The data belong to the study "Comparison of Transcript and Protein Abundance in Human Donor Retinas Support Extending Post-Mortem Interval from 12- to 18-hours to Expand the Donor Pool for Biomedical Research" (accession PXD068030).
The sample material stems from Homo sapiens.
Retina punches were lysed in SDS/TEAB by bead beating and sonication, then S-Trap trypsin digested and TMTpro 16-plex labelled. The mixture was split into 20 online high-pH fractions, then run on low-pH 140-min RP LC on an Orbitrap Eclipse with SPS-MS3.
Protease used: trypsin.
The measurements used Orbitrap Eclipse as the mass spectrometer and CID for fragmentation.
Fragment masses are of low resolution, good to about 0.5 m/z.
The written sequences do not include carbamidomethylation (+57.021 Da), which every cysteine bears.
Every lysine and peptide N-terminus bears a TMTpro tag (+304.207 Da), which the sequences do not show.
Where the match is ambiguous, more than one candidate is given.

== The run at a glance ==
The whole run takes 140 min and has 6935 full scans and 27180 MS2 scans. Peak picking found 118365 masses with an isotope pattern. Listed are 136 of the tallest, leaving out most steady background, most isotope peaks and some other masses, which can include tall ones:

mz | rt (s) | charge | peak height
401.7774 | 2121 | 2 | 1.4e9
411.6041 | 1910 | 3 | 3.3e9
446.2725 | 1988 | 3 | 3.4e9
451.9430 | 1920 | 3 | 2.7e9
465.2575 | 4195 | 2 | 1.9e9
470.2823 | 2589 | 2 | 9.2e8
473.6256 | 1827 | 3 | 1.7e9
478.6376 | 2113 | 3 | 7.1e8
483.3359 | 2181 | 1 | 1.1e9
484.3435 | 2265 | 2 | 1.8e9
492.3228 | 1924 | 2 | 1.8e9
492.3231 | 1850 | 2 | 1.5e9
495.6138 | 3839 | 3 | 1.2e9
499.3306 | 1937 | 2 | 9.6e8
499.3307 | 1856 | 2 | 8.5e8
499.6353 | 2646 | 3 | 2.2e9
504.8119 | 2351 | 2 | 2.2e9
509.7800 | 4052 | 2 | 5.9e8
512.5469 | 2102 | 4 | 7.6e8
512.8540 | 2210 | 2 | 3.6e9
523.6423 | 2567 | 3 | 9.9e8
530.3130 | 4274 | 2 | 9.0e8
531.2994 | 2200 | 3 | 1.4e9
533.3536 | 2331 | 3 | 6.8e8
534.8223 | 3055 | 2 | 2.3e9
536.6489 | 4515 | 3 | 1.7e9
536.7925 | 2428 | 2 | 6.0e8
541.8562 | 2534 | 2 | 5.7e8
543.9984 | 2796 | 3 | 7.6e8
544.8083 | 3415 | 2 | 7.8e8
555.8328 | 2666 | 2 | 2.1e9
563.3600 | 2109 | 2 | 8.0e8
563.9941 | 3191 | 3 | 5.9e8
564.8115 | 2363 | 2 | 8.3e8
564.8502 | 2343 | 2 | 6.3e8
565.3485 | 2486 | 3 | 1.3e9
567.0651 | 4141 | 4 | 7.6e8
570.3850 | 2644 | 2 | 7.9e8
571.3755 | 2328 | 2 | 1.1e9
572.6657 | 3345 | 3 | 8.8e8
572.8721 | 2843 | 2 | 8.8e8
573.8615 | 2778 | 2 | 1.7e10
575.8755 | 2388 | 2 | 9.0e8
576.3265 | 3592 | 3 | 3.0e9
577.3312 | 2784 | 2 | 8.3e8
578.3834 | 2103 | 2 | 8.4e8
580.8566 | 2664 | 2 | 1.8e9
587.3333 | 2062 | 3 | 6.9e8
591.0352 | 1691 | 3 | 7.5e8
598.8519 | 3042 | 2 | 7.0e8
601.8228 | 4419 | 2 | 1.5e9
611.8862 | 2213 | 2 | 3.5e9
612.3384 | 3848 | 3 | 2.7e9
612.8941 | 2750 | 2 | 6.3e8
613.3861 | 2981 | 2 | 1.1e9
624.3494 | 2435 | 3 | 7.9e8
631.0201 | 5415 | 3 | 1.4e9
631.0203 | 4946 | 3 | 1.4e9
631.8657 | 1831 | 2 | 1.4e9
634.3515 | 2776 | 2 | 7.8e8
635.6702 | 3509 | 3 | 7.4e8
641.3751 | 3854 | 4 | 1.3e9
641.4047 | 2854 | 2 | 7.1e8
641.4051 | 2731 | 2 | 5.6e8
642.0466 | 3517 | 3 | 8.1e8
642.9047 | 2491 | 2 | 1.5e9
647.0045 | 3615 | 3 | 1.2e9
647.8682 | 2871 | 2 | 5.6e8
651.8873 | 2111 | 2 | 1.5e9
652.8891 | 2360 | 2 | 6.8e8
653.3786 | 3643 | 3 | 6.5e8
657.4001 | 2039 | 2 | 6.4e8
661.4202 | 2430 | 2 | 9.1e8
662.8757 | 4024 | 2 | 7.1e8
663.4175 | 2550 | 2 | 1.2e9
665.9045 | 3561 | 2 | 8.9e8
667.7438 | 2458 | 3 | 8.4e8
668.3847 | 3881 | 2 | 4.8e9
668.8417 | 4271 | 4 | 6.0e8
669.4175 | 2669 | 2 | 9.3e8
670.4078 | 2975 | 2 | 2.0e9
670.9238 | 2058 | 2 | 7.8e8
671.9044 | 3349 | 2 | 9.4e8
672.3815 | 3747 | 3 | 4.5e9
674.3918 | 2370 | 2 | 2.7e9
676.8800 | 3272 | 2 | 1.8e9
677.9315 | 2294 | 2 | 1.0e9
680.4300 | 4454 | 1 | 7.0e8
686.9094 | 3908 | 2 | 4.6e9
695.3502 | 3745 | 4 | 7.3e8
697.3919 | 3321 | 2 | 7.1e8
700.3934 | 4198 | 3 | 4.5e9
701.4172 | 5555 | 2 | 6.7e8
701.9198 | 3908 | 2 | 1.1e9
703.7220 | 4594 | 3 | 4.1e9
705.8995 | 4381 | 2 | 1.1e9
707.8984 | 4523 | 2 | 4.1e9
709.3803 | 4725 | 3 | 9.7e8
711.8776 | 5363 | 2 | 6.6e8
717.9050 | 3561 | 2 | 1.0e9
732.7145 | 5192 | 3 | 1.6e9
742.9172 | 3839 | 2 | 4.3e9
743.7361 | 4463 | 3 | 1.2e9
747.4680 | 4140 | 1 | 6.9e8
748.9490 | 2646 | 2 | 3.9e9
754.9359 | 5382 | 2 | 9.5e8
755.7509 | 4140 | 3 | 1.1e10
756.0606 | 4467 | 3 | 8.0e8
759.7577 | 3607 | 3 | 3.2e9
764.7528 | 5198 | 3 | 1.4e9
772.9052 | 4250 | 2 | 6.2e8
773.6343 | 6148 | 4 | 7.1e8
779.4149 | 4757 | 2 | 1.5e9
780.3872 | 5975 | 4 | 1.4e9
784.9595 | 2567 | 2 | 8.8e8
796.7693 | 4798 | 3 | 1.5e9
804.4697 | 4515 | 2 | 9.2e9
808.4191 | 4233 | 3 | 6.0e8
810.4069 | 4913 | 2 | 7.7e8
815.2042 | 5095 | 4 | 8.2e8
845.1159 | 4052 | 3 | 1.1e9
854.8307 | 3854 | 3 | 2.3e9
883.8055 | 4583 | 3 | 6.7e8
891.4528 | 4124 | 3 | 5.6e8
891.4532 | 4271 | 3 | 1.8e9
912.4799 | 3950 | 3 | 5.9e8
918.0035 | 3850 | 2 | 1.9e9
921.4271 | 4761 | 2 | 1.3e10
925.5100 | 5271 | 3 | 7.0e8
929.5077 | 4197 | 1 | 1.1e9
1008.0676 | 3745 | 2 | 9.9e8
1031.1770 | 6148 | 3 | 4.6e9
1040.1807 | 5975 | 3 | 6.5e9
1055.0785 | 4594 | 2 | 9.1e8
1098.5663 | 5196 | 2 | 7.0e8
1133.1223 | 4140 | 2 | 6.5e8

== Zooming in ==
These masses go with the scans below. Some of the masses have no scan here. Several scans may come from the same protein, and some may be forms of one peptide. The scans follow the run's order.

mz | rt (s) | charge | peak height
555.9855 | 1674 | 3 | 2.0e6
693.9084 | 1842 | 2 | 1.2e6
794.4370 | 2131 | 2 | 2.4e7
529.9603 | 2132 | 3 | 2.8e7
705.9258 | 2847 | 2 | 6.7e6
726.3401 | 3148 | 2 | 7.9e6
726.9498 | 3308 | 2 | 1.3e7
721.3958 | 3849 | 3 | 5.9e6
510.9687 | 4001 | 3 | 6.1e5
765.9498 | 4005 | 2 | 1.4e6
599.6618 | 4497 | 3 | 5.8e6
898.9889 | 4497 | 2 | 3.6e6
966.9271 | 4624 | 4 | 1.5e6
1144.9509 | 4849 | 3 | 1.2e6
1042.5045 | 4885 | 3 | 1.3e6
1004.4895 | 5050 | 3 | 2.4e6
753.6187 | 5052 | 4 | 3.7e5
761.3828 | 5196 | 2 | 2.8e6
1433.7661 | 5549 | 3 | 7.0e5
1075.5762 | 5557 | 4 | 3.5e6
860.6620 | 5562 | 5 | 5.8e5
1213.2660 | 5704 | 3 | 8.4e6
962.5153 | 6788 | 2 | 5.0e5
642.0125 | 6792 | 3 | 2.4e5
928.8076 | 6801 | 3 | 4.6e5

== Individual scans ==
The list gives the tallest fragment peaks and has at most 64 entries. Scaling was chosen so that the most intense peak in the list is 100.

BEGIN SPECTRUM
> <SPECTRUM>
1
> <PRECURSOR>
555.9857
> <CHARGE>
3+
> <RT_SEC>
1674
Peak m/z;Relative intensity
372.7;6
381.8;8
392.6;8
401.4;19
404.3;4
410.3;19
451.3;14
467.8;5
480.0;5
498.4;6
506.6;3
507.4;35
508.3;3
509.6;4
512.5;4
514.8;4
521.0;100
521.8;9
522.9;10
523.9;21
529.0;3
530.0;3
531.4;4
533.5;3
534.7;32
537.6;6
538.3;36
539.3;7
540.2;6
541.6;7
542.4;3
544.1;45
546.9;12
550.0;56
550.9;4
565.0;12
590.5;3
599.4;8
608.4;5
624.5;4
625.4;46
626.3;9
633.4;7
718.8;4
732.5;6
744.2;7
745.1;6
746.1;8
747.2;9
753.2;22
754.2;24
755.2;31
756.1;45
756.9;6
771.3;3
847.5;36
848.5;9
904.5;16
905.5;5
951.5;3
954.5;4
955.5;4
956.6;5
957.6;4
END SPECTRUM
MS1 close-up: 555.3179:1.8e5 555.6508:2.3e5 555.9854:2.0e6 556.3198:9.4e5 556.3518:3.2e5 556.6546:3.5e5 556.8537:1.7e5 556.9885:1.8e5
Best match: VTQVDGHSSK, 99%
Protein: Eukaryotic translation elongation factor 1 epsilon-1 (EEF1E1, O43324)
Assigned peaks: y(4) 2+ = 381.8, y(5)-H2O 2+ = 401.4, b(1) = 404.3, y(5) 2+ = 410.3, y(1) = 451.3, y(6) 2+ = 467.8, y(2) = 538.3, y(2) M+1 = 539.3, prec-H2O 3+ = 550.0, b(8) 2+ = 565.0, y(3) = 625.4, y(3) M+1 = 626.3, b(3) = 633.4, b(4) = 732.5, b(5) = 847.5, b(5) M+1 = 848.5, b(6) = 904.5, b(6) M+1 = 905.5

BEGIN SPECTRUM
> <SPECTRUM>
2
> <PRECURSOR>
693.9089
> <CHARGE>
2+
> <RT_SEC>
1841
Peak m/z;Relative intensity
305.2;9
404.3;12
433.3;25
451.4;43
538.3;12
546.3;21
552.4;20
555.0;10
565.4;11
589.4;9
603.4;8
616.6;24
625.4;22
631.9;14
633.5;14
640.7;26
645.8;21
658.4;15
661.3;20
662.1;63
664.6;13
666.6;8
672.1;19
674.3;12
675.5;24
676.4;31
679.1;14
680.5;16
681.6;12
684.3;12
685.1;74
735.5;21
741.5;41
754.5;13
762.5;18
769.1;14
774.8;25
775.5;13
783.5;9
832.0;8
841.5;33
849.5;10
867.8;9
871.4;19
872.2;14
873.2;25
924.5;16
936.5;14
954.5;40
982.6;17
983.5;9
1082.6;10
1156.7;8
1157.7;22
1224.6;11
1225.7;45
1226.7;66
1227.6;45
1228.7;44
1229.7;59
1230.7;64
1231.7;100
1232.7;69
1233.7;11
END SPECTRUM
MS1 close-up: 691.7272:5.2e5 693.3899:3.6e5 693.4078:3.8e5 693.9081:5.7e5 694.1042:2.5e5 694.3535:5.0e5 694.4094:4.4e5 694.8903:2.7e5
Best match: QLSESSK, 99%
Protein: C2 domain-containing protein 2 (C2CD2, Q9Y426)
Assigned peaks: b(1) or y(1)-H2O = 433.3, y(1) = 451.4, y(2) = 538.3, b(2) = 546.3, y(3) = 625.4, b(3) = 633.5, prec-H2O 2+ = 685.1, y(4) = 754.5, b(4) = 762.5, y(5) = 841.5, b(5) = 849.5, b(6) = 936.5, y(6) = 954.5

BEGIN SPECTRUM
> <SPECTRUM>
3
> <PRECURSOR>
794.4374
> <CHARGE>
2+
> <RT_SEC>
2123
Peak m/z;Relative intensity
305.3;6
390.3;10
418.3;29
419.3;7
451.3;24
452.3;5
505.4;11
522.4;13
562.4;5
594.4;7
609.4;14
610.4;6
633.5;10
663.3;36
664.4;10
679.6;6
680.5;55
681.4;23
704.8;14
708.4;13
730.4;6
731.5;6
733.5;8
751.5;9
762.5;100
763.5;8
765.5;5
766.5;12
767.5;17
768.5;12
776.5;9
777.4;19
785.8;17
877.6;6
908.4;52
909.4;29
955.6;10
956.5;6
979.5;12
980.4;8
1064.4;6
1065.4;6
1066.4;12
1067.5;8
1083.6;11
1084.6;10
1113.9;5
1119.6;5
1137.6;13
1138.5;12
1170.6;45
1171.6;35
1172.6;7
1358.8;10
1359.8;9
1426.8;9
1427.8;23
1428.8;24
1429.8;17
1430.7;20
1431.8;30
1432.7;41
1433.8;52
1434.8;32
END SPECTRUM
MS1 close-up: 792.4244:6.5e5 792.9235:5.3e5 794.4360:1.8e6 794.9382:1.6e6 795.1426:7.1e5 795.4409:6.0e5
Best match: ISGACDASAK, 99%
Protein: Guanine nucleotide-binding protein G(I)/G(S)/G(T) subunit beta-3 (GNB3, P16520)
Assigned peaks: a(1) = 390.3, b(1) = 418.3, b(1) M+1 = 419.3, y(1) = 451.3, y(1) M+1 = 452.3, b(2) = 505.4, y(2) = 522.4, b(3) = 562.4, y(3) = 609.4, y(3) M+1 = 610.4, b(4) = 633.5, y(4) = 680.5, y(4) M+1 = 681.4, a(5) = 765.5, b(6) = 908.4, b(6) M+1 = 909.4, y(6) = 955.6, y(6) M+1 = 956.5, b(7) = 979.5, b(7) M+1 = 980.4, y(8) = 1083.6, b(9)-H2O = 1119.6, b(9) = 1137.6, y(9) = 1170.6, y(9) M+1 = 1171.6

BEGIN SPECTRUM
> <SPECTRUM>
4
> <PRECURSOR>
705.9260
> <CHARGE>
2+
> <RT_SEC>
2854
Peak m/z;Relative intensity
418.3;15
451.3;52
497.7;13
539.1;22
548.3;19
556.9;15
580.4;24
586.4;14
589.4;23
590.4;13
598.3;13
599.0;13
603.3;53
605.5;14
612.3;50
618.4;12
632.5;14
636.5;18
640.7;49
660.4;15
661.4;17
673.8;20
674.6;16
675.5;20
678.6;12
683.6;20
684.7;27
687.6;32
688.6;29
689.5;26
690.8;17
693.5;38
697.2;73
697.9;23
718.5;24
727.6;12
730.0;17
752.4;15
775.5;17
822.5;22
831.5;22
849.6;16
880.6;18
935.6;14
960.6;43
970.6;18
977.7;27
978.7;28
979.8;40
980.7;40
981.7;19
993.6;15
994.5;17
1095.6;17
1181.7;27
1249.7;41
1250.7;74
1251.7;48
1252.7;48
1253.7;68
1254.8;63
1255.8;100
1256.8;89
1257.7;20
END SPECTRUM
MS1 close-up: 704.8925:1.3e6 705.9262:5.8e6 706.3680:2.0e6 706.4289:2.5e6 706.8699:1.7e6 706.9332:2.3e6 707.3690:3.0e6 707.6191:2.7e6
Best match: IGNELEK, 60%
Assigned peaks: b(1) = 418.3, y(1) = 451.3, y(2) = 580.4, b(3) = 589.4, y(3)-H2O = 675.5, y(3) = 693.5, prec-H2O 2+ = 697.2, b(4) = 718.5, y(4) = 822.5, b(5) = 831.5, b(6) = 960.6, y(6) = 993.6

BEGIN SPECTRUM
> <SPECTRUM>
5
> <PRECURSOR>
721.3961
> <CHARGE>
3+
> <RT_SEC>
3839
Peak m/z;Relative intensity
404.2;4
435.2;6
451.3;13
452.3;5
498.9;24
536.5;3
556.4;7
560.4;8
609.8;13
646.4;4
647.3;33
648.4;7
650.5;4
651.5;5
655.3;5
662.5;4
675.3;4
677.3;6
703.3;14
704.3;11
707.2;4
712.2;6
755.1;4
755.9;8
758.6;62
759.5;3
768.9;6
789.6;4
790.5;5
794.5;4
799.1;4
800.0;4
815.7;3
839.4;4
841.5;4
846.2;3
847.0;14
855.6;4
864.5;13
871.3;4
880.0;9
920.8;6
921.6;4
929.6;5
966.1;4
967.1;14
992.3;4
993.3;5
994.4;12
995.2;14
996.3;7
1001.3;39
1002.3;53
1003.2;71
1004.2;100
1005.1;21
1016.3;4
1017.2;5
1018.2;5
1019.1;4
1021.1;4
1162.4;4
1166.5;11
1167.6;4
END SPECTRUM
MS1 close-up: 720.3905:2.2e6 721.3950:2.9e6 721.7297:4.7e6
Best match: VQDFQEDKELFR, 99%
Protein: Phytanoyl-CoA dioxygenase, peroxisomal (PHYH, O14832)
Assigned peaks: b(1) = 404.2, y(3) = 435.2, y(5) 2+ = 498.9, y(6) 2+ = 556.4, b(3) = 647.3, b(3) M+1 = 648.4, y(9) 2+ = 758.6, b(4) = 794.5, b(9) 2+ = 864.5, y(11) 2+ = 880.0, b(11) 2+ = 994.4, b(7) = 1166.5, b(7) M+1 = 1167.6

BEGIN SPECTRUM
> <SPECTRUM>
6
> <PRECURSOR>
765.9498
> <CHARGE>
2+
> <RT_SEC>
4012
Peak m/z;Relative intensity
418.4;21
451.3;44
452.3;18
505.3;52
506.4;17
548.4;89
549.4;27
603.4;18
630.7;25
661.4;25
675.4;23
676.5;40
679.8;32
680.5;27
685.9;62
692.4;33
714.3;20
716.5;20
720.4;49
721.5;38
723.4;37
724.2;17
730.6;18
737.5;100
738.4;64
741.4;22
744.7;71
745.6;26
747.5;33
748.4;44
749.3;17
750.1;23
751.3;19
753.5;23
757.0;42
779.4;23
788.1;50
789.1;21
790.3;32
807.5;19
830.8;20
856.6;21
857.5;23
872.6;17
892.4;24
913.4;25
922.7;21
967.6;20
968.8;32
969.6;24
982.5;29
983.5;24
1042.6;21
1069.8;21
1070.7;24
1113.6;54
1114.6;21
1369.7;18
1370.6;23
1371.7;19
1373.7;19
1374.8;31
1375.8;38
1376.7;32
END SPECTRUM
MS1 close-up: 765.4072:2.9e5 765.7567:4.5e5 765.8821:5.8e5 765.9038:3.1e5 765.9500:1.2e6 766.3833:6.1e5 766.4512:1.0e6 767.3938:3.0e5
Best match: IANAVVQNLER, 85%
Protein: Serine/threonine-protein phosphatase 6 regulatory subunit 2 (PPP6R2, O75170)
Assigned peaks: b(1) = 418.4, b(3) = 603.4, y(6)-NH3 = 741.4, prec-H2O 2+ = 757.0, y(7) = 857.5, b(6) = 872.6, b(7)-H2O = 982.5, y(9) = 1042.6, y(10) = 1113.6

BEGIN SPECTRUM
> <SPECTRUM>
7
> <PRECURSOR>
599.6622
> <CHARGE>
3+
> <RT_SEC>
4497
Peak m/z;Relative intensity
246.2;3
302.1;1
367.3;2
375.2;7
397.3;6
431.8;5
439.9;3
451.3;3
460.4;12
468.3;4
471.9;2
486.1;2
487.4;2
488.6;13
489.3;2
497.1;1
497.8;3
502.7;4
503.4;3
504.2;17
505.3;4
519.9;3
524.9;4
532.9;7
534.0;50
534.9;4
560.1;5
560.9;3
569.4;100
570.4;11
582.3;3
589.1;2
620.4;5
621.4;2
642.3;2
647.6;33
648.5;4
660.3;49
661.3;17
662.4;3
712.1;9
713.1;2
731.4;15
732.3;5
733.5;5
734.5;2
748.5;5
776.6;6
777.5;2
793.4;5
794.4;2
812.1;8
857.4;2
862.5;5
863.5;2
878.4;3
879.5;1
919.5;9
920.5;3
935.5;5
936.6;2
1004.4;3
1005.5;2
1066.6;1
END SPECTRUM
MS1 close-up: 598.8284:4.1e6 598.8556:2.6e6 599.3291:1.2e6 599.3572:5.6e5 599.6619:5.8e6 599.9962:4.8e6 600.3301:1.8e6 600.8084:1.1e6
Best match: TTLLEGFAGVEEAR, 99%
Protein: Nuclear pore complex protein Nup214 (NUP214, P35658)
Assigned peaks: y(2) = 246.2, y(3) = 375.2, y(8) 2+ = 439.9, b(6) 2+ = 460.4, y(9) 2+ = 468.3, b(2)-H2O = 489.3, y(4) = 504.2, y(4) M+1 = 505.3, y(10) 2+ = 532.9, b(7) 2+ = 534.0, b(8) 2+ = 569.4, b(3) = 620.4, b(3) M+1 = 621.4, b(10) 2+ = 647.6, y(6) = 660.3, y(6) M+1 = 661.3, b(11) 2+ = 712.1, y(7) = 731.4, y(7) M+1 = 732.3, b(4) = 733.5, b(4) M+1 = 734.5, b(13) 2+ = 812.1, b(5) = 862.5, b(5) M+1 = 863.5, y(8) = 878.4, y(8) M+1 = 879.5, b(6) = 919.5, b(6) M+1 = 920.5, y(9) = 935.5, y(9) M+1 = 936.6, b(7) = 1066.6

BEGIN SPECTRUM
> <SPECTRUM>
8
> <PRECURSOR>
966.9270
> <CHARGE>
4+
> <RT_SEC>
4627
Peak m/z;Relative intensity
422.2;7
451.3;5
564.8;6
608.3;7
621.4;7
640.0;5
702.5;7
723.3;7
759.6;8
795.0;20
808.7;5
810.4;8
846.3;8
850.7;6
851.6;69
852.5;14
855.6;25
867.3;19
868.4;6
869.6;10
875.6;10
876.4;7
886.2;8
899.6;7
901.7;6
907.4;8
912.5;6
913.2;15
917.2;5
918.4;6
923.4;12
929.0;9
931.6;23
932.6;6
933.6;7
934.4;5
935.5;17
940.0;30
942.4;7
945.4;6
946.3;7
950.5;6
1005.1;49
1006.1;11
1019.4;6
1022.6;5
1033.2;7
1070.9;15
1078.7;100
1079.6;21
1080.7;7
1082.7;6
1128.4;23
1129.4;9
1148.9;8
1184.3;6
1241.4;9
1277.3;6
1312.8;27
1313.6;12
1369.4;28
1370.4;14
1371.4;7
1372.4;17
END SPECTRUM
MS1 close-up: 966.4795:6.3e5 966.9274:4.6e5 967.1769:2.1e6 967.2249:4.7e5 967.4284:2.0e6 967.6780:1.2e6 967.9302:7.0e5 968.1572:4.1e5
Best match: Q[Ammonia-loss]TFTGHESDINAICFFPNGEAICTGSDDASCR, 55%; else QTFTGHESDIN[Ammonia-loss]AICFFPNGEAICTGSDDASCR, 5%
Protein: Guanine nucleotide-binding protein G(I)/G(S)/G(T) subunit beta-3 (GNB3, P16520), if the peptide is right
Assigned peaks for the leading candidate: y(3) = 422.2, y(10) 2+ = 564.8, y(5) = 608.3, y(11) 2+ = 621.4, b(10) 2+ = 702.5, y(6) = 723.3, b(11) 2+ = 759.6, b(12) 2+ = 795.0, y(7) = 810.4, b(13) 2+ = 851.6, y(16) 2+ = 855.6, y(8) = 867.3, y(8) M+1 = 868.4, y(17) 2+ = 929.0, b(14) 2+ or a(6) = 931.6, y(9)-H2O = 950.5, b(15) 2+ = 1005.1, b(16) 2+ = 1078.7, y(19) 2+ = 1082.7, y(10) = 1128.4, y(10) M+1 = 1129.4, b(18) 2+ = 1184.3, y(11) = 1241.4, b(20) 2+ = 1277.3, b(21) 2+ = 1312.8, b(22) 2+ = 1369.4

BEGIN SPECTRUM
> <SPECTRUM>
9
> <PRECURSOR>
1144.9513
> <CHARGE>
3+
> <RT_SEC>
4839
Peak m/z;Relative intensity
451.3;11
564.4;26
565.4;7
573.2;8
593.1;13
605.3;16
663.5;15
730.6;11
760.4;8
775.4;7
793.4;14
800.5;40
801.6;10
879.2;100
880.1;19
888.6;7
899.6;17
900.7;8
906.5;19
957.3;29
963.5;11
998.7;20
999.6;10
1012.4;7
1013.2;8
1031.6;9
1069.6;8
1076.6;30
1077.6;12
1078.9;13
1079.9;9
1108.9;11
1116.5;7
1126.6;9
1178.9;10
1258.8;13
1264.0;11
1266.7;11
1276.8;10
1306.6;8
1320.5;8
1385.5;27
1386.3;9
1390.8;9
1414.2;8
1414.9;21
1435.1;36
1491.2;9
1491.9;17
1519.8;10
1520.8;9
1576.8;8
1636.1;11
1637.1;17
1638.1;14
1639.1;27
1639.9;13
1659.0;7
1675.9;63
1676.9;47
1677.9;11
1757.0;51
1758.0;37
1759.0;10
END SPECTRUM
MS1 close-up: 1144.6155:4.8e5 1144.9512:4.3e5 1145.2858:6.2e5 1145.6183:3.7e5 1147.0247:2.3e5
Best match: GQDSTLGLSLNEGVPAECDSVVVHVLK as its M+1 isotope, 99%
Protein: Fatty-acid amide hydrolase 1 (FAAH, O00519)
Assigned peaks: y(1) = 451.3, y(2) = 564.4, y(2) M+1 = 565.4, y(8) 2+ = 593.1, b(3) = 605.3, y(3) = 663.5, y(10) 2+ = 730.6, b(12) 2+ = 760.4, b(5)-H2O = 775.4, b(5) = 793.4, y(4) = 800.5, y(4) M+1 = 801.6, y(13) 2+ = 879.2, b(6)-H2O = 888.6, y(5) = 899.6, y(5) M+1 = 900.7, b(6) = 906.5, y(15) 2+ = 957.3, b(7) = 963.5, y(6) = 998.7, y(6) M+1 = 999.6, y(16)-H2O 2+ = 1012.4, y(17)-H2O 2+ = 1069.6, b(8) = 1076.6, b(8) M+1 = 1077.6, y(17) 2+ = 1078.9, y(19) 2+ = 1178.9, y(21) 2+ = 1264.0, b(10) = 1276.8, y(22) 2+ = 1320.5, b(24) 2+ = 1385.5, b(11) = 1390.8, y(24) 2+ = 1414.2, b(25) 2+ = 1435.1, b(26) 2+ = 1491.2, b(12) = 1519.8, b(12) M+1 = 1520.8, b(13) = 1576.8, b(14)-NH3 = 1659.0, b(14) = 1675.9, b(14) M+1 = 1676.9, y(13) = 1757.0, y(13) M+1 = 1758.0

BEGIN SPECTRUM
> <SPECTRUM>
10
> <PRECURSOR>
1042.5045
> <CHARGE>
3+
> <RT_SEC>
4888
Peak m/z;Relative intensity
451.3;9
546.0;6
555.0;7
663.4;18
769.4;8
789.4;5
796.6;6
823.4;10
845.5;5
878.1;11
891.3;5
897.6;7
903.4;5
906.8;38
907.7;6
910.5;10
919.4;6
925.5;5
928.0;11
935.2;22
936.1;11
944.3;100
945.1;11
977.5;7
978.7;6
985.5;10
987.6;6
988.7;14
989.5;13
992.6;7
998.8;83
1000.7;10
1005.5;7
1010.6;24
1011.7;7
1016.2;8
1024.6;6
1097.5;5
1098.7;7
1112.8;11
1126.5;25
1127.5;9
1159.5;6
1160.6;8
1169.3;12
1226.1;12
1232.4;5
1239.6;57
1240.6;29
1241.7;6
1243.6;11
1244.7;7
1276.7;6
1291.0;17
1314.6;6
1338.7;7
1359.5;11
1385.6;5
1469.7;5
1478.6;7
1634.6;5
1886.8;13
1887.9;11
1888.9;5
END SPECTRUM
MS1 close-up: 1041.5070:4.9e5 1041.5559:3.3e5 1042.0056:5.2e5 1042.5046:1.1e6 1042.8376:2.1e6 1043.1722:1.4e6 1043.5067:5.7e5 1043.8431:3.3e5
Best match: SGTICSSELPGAFEAAGFHLNEHLYN, 99%
Protein: Calpain small subunit 1 (CAPNS1, P04632)
Assigned peaks: b(4) = 663.4, y(6) = 789.4, b(5) = 823.4, b(15)-H2O 2+ = 897.6, b(15) 2+ or b(23) 3+ = 906.8, b(6) = 910.5, y(17) 2+ or b(24) 3+ = 944.3, b(25) 3+ = 998.8, y(18) 2+ = 1000.7, b(19) 2+ = 1112.8, b(8) = 1126.5, b(8) M+1 = 1127.5, b(20) 2+ = 1169.3, b(21) 2+ = 1226.1, b(9) = 1239.6, b(9) M+1 = 1240.6, y(10) = 1243.6, y(10) M+1 = 1244.7, b(22) 2+ = 1291.0, y(11) = 1314.6, b(23) 2+ = 1359.5, y(12) = 1385.6, y(17) = 1886.8, y(17) M+1 = 1887.9

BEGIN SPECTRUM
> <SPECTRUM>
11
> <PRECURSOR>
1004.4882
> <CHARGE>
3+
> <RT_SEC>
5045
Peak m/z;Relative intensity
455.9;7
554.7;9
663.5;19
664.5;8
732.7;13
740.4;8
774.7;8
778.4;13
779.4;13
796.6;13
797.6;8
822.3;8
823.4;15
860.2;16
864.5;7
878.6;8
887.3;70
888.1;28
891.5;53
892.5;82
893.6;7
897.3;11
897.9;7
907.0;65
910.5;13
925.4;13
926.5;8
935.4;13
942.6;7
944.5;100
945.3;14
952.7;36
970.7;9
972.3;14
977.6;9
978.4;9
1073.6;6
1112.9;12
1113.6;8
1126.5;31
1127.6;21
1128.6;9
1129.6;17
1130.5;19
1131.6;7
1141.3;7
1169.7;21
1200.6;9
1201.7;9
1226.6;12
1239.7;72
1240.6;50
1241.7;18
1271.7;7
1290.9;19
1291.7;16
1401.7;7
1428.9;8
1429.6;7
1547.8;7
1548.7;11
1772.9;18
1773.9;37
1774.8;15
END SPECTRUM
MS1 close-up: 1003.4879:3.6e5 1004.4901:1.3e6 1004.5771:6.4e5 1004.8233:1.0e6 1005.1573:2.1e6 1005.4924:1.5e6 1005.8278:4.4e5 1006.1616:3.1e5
Against scan 10, this peptide measures about 114.05 Da lighter. The peaks in common include that scan's b(4), b(5), b(6), b(8), b(9), b(19) 2+ and b(22) 2+. Shifted by that mass: scan 10's y(10) to 1129.6 (y(9) here), y(11) to 1200.6 (y(10) here), y(12) to 1271.7 (y(11) here), y(17) to 1772.9 (y(16) here).
Best match: SGTICSSELPGAFEAAGFHLNEHLY, 99%
Protein: Calpain small subunit 1 (CAPNS1, P04632)
Assigned peaks: b(6) 2+ = 455.9, b(4) = 663.5, b(4) M+1 = 664.5, y(13) 2+ = 774.7, b(5) = 823.4, y(16) 2+ = 887.3, b(6)-H2O = 892.5, b(6)-H2O M+1 = 893.6, b(6) = 910.5, y(7) = 925.4, y(7) M+1 = 926.5, b(24) 3+ = 944.5, b(17) 2+ = 970.7, b(19) 2+ = 1112.9, b(8) = 1126.5, b(8) M+1 = 1127.6, y(9) = 1129.6, y(10) = 1200.6, y(10) M+1 = 1201.7, b(9) = 1239.7, b(9) M+1 = 1240.6, y(11) = 1271.7, b(22) 2+ = 1290.9, y(13) = 1547.8, y(16) = 1772.9

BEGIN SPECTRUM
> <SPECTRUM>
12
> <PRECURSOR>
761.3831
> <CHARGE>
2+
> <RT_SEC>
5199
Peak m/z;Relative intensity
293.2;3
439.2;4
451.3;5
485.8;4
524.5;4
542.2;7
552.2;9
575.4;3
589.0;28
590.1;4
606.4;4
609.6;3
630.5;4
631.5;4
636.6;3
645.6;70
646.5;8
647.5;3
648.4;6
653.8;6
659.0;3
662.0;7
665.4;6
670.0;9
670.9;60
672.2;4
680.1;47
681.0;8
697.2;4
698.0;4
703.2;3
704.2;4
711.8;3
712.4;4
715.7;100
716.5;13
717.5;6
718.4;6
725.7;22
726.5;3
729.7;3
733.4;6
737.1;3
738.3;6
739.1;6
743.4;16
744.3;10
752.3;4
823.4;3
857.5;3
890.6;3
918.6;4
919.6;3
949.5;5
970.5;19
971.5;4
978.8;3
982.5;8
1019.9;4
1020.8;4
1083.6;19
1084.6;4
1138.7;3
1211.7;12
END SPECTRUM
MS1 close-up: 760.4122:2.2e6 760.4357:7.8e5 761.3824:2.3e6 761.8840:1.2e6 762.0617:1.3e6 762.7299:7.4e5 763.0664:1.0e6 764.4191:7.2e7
Best match: SCLTGFLQEY, 80%
Protein: NEDD8-activating enzyme E1 regulatory subunit (NAE1, Q13564), if the peptide is right
Assigned peaks: y(2)-H2O = 293.2, y(3) = 439.2, y(4) or b(2) = 552.2, b(3) = 665.4, b(5) = 823.4, y(7) = 857.5, y(8) or b(6) = 970.5, b(7) = 1083.6, b(7) M+1 = 1084.6, b(8) = 1211.7

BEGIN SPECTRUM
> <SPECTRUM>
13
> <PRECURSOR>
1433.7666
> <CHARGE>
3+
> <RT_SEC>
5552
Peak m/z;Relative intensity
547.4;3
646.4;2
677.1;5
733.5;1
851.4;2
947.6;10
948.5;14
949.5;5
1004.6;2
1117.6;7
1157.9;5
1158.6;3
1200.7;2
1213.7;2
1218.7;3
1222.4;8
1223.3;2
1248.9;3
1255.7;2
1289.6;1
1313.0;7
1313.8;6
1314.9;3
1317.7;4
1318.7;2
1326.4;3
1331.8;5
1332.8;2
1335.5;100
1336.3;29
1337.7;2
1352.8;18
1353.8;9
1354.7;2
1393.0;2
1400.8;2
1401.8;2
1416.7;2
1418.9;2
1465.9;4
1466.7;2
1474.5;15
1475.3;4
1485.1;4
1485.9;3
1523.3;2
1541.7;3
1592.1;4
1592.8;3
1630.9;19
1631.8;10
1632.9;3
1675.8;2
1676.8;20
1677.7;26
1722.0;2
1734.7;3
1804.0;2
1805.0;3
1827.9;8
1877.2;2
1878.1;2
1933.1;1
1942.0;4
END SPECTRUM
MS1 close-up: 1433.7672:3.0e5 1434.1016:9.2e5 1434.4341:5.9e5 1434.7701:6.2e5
Best match: LEVSVDGLTLSPDPEERPGAEGAPLLPPPLPPPSPPGSGR, 99%
Protein: Golgi resident protein GCP60 (ACBD3, Q9H3P7)
Assigned peaks: b(2) = 547.4, b(3) = 646.4, y(14) 2+ = 677.1, b(4) = 733.5, y(9) = 851.4, b(6) = 947.6, y(10) = 948.5, y(10) M+1 = 949.5, b(7) = 1004.6, b(8) = 1117.6, y(24) 2+ = 1157.9, y(12) = 1158.6, b(9)-H2O = 1200.7, b(9) = 1218.7, y(25) 2+ = 1222.4, b(21) 2+ = 1248.9, y(13) = 1255.7, b(23) 2+ = 1313.0, b(10) = 1331.8, b(10) M+1 = 1332.8, y(27) 2+ = 1335.5, y(14) = 1352.8, y(14) M+1 = 1353.8, y(28) 2+ = 1393.0, b(11) = 1418.9, y(15) = 1465.9, b(26) 2+ = 1474.5, y(32) 2+ = 1592.1, b(13) = 1630.9, b(13) M+1 = 1631.8, y(34) 2+ or b(30) 2+ = 1676.8, y(19) = 1804.0, y(37) 2+ = 1827.9, y(38) 2+ = 1877.2, y(20) = 1933.1

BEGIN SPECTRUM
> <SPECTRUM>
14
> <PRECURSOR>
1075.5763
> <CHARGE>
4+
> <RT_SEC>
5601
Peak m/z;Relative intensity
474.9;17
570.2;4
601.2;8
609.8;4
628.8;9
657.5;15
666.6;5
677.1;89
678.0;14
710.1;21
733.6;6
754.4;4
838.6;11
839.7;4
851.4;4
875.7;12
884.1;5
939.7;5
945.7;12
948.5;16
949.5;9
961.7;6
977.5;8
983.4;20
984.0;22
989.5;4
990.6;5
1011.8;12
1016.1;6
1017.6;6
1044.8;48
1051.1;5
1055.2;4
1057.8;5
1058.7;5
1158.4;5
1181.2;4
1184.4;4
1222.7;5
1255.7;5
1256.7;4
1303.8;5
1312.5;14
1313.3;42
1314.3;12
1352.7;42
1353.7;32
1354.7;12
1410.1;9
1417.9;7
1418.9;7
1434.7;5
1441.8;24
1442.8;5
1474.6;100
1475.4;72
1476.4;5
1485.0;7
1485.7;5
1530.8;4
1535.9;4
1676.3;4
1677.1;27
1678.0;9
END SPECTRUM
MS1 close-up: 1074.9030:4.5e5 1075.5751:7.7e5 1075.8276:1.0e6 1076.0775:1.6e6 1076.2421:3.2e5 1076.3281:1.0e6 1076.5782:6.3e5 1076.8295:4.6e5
The same neutral mass as scan 13, at another charge. Shared peaks include that scan's b(23) 2+, b(26) 2+, y(9), y(10), y(13), y(14) and y(14) 2+.
Best match: LEVSVDGLTLSPDPEERPGAEGAPLLPPPLPPPSPPGSGR, 90%
Protein: Golgi resident protein GCP60 (ACBD3, Q9H3P7)
Assigned peaks: y(10) 2+ = 474.9, y(6) = 570.2, y(13) 2+ = 628.8, y(7) = 657.5, y(14) 2+ = 677.1, b(11) 2+ = 710.1, y(8) = 754.4, y(17) 2+ = 838.6, y(9) = 851.4, y(10) = 948.5, y(10) M+1 = 949.5, b(20) 2+ = 1184.4, y(13) = 1255.7, y(13) M+1 = 1256.7, b(23) 2+ = 1312.5, y(14) = 1352.7, y(14) M+1 = 1353.7, b(25) 2+ = 1417.9, b(26) 2+ = 1474.6, y(30) 2+ = 1485.0, y(34) 2+ = 1677.1

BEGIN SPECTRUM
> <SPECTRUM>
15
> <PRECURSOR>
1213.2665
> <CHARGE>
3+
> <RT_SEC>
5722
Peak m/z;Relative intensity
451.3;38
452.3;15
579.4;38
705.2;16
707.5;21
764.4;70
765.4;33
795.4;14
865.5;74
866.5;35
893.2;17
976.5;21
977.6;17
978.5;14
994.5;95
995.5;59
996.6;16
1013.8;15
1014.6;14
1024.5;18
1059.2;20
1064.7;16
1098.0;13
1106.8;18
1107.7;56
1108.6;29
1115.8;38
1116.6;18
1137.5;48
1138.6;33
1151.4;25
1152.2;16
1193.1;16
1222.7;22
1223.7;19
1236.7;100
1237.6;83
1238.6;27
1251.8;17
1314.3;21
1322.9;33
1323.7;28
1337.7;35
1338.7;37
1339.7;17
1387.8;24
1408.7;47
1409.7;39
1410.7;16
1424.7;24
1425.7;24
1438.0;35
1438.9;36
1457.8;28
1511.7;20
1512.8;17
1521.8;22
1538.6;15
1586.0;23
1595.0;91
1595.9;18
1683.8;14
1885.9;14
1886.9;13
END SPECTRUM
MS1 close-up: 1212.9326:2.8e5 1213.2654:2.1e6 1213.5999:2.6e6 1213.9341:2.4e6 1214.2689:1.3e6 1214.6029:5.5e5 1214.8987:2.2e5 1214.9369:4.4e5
Best match: FLDDNN[Deamidated]IVTSSGDTTCALWDIETGQQK, 50%; else FLDDN[Deamidated]NIVTSSGDTTCALWDIETGQQK, 45%
Protein: Guanine nucleotide-binding protein G(I)/G(S)/G(T) subunit beta-3 (GNB3, P16520)
Assigned peaks for the leading candidate: y(1) = 451.3, y(2) = 579.4, y(3) = 707.5, y(4) = 764.4, y(4) M+1 = 765.4, b(4) = 795.4, y(5) = 865.5, y(5) M+1 = 866.5, b(14) 2+ = 893.2, y(6)-H2O = 976.5, y(6)-H2O M+1 = 977.6, y(6) = 994.5, y(6) M+1 = 995.5, b(6) = 1024.5, b(17) 2+ = 1059.2, b(18)-H2O 2+ = 1106.8, y(7) or y(17) 2+ = 1107.7, b(18) 2+ = 1115.8, b(7) = 1137.5, b(7) M+1 = 1138.6, y(18) 2+ = 1151.4, y(8) = 1222.7, y(8) M+1 = 1223.7, b(8) = 1236.7, b(8) M+1 = 1237.6, b(21) 2+ = 1322.9, b(9) = 1337.7, b(9) M+1 = 1338.7, y(9) = 1408.7, y(9) M+1 = 1409.7, b(10) = 1424.7, b(10) M+1 = 1425.7, b(23) 2+ = 1438.0, b(11) = 1511.7, b(11) M+1 = 1512.8, y(10) = 1521.8, b(13) = 1683.8, b(15) = 1885.9, b(15) M+1 = 1886.9

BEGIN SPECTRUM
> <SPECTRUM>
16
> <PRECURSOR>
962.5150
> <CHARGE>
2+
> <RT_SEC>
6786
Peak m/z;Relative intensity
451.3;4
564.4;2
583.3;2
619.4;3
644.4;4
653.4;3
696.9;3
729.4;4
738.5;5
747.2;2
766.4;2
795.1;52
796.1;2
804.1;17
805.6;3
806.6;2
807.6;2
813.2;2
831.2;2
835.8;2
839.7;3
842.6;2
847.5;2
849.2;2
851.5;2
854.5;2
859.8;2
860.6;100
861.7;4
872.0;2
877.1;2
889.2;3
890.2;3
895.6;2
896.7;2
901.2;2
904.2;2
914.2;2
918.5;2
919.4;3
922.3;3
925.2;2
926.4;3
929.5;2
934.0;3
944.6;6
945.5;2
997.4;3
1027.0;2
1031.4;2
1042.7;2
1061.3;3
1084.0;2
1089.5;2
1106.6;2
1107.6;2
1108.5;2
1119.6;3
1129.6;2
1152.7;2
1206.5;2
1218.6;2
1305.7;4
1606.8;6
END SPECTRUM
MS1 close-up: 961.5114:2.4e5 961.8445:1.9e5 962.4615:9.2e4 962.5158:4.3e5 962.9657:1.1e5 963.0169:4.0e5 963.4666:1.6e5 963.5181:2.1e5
Best match: ELDSGLAESVSTLIW, 90%
Protein: IST1 homolog (IST1, P53990)
Assigned peaks: y(5) = 619.4, b(3)-H2O = 644.4, b(13) 2+ = 804.1, y(7) = 805.6, y(7) M+1 = 806.6, b(6) = 919.4, b(8) = 1119.6, b(9) = 1206.5, b(10) = 1305.7, b(13) = 1606.8

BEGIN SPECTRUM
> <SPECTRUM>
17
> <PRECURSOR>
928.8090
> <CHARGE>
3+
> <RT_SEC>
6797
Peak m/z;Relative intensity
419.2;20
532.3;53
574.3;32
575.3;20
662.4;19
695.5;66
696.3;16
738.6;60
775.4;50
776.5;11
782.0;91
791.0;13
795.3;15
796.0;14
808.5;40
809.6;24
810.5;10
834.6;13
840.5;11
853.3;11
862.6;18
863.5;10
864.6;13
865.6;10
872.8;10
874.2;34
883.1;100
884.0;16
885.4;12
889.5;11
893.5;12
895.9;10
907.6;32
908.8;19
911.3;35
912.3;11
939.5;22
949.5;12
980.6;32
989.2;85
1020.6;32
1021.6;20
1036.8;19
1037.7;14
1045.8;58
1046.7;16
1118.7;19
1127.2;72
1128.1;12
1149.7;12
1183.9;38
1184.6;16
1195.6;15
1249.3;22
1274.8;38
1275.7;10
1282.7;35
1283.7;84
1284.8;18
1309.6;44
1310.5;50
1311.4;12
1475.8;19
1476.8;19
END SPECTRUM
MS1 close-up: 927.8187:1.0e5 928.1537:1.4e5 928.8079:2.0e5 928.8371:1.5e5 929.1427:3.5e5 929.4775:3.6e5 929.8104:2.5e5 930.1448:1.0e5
Best match: DEIISSMDNPDNEIVLYLMLR, 99%
Protein: NEDD8-activating enzyme E1 regulatory subunit (NAE1, Q13564)
Assigned peaks: y(3) = 419.2, y(4) = 532.3, b(3) = 662.4, y(5) = 695.5, y(5) M+1 = 696.3, y(12) 2+ = 738.6, b(4) = 775.4, b(4) M+1 = 776.5, y(13) 2+ = 795.3, y(6) = 808.5, y(6) M+1 = 809.6, y(14) 2+ = 853.3, b(13)-H2O 2+ = 874.2, b(13) 2+ = 883.1, y(7)-H2O = 889.5, y(7) = 907.6, y(7) M+1 = 908.8, b(14) 2+ = 939.5, b(6) = 949.5, b(15) 2+ = 989.2, y(8) = 1020.6, y(8) M+1 = 1021.6, b(16) 2+ = 1045.8, y(19) 2+ = 1118.7, b(17) 2+ = 1127.2, y(9) = 1149.7, b(18) 2+ = 1183.9, b(8) = 1195.6, b(19) 2+ = 1249.3, b(9) = 1309.6, y(12) = 1475.8, y(12) M+1 = 1476.8

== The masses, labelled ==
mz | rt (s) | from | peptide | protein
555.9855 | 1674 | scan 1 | VTQVDGHSSK | EEF1E1
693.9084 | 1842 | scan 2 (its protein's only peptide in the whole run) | QLSESSK | C2CD2 (rests on one peptide)
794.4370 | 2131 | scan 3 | ISGACDASAK | GNB3
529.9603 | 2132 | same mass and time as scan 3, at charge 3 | ISGACDASAK | GNB3
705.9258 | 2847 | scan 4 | IGNELEK (uncertain) | -
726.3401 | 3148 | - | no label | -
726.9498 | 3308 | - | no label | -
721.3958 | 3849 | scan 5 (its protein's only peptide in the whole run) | VQDFQEDKELFR | PHYH (rests on one peptide)
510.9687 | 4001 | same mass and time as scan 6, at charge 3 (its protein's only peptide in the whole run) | IANAVVQNLER | PPP6R2 (rests on one peptide)
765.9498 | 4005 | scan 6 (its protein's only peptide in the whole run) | IANAVVQNLER | PPP6R2 (rests on one peptide)
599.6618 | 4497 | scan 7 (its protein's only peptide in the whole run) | TTLLEGFAGVEEAR | NUP214 (rests on one peptide)
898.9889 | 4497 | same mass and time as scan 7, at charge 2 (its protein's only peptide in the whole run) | TTLLEGFAGVEEAR | NUP214 (rests on one peptide)
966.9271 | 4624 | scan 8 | Q[Ammonia-loss]TFTGHESDINAICFFPNGEAICTGSDDASCR (uncertain) | GNB3, if the peptide is right
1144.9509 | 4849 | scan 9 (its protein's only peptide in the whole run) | GQDSTLGLSLNEGVPAECDSVVVHVLK as its M+1 isotope | FAAH (rests on one peptide)
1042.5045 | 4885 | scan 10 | SGTICSSELPGAFEAAGFHLNEHLYN | CAPNS1
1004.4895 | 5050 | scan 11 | SGTICSSELPGAFEAAGFHLNEHLY | CAPNS1
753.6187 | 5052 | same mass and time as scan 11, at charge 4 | SGTICSSELPGAFEAAGFHLNEHLY | CAPNS1
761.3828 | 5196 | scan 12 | SCLTGFLQEY (uncertain) | NAE1, if the peptide is right
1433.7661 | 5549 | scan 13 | LEVSVDGLTLSPDPEERPGAEGAPLLPPPLPPPSPPGSGR | ACBD3
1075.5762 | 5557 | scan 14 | LEVSVDGLTLSPDPEERPGAEGAPLLPPPLPPPSPPGSGR | ACBD3
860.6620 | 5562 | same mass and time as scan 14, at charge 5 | LEVSVDGLTLSPDPEERPGAEGAPLLPPPLPPPSPPGSGR | ACBD3
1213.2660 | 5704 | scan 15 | FLDDNN[Deamidated]IVTSSGDTTCALWDIETGQQK (site uncertain) | GNB3
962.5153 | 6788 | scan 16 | ELDSGLAESVSTLIW | IST1
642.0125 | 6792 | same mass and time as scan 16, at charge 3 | ELDSGLAESVSTLIW | IST1
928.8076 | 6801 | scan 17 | DEIISSMDNPDNEIVLYLMLR | NAE1

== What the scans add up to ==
- Scans 3 and 15: 2 peptides of Guanine nucleotide-binding protein G(I)/G(S)/G(T) subunit beta-3 (GNB3, P16520). These scans cover residues 151-177 and 200-209 of its 340 residues. Scan 8 may belong here too.
- Scans 10 and 11: 2 peptides of Calpain small subunit 1 (CAPNS1, P04632). These scans cover residues 186-211 of its 268 residues.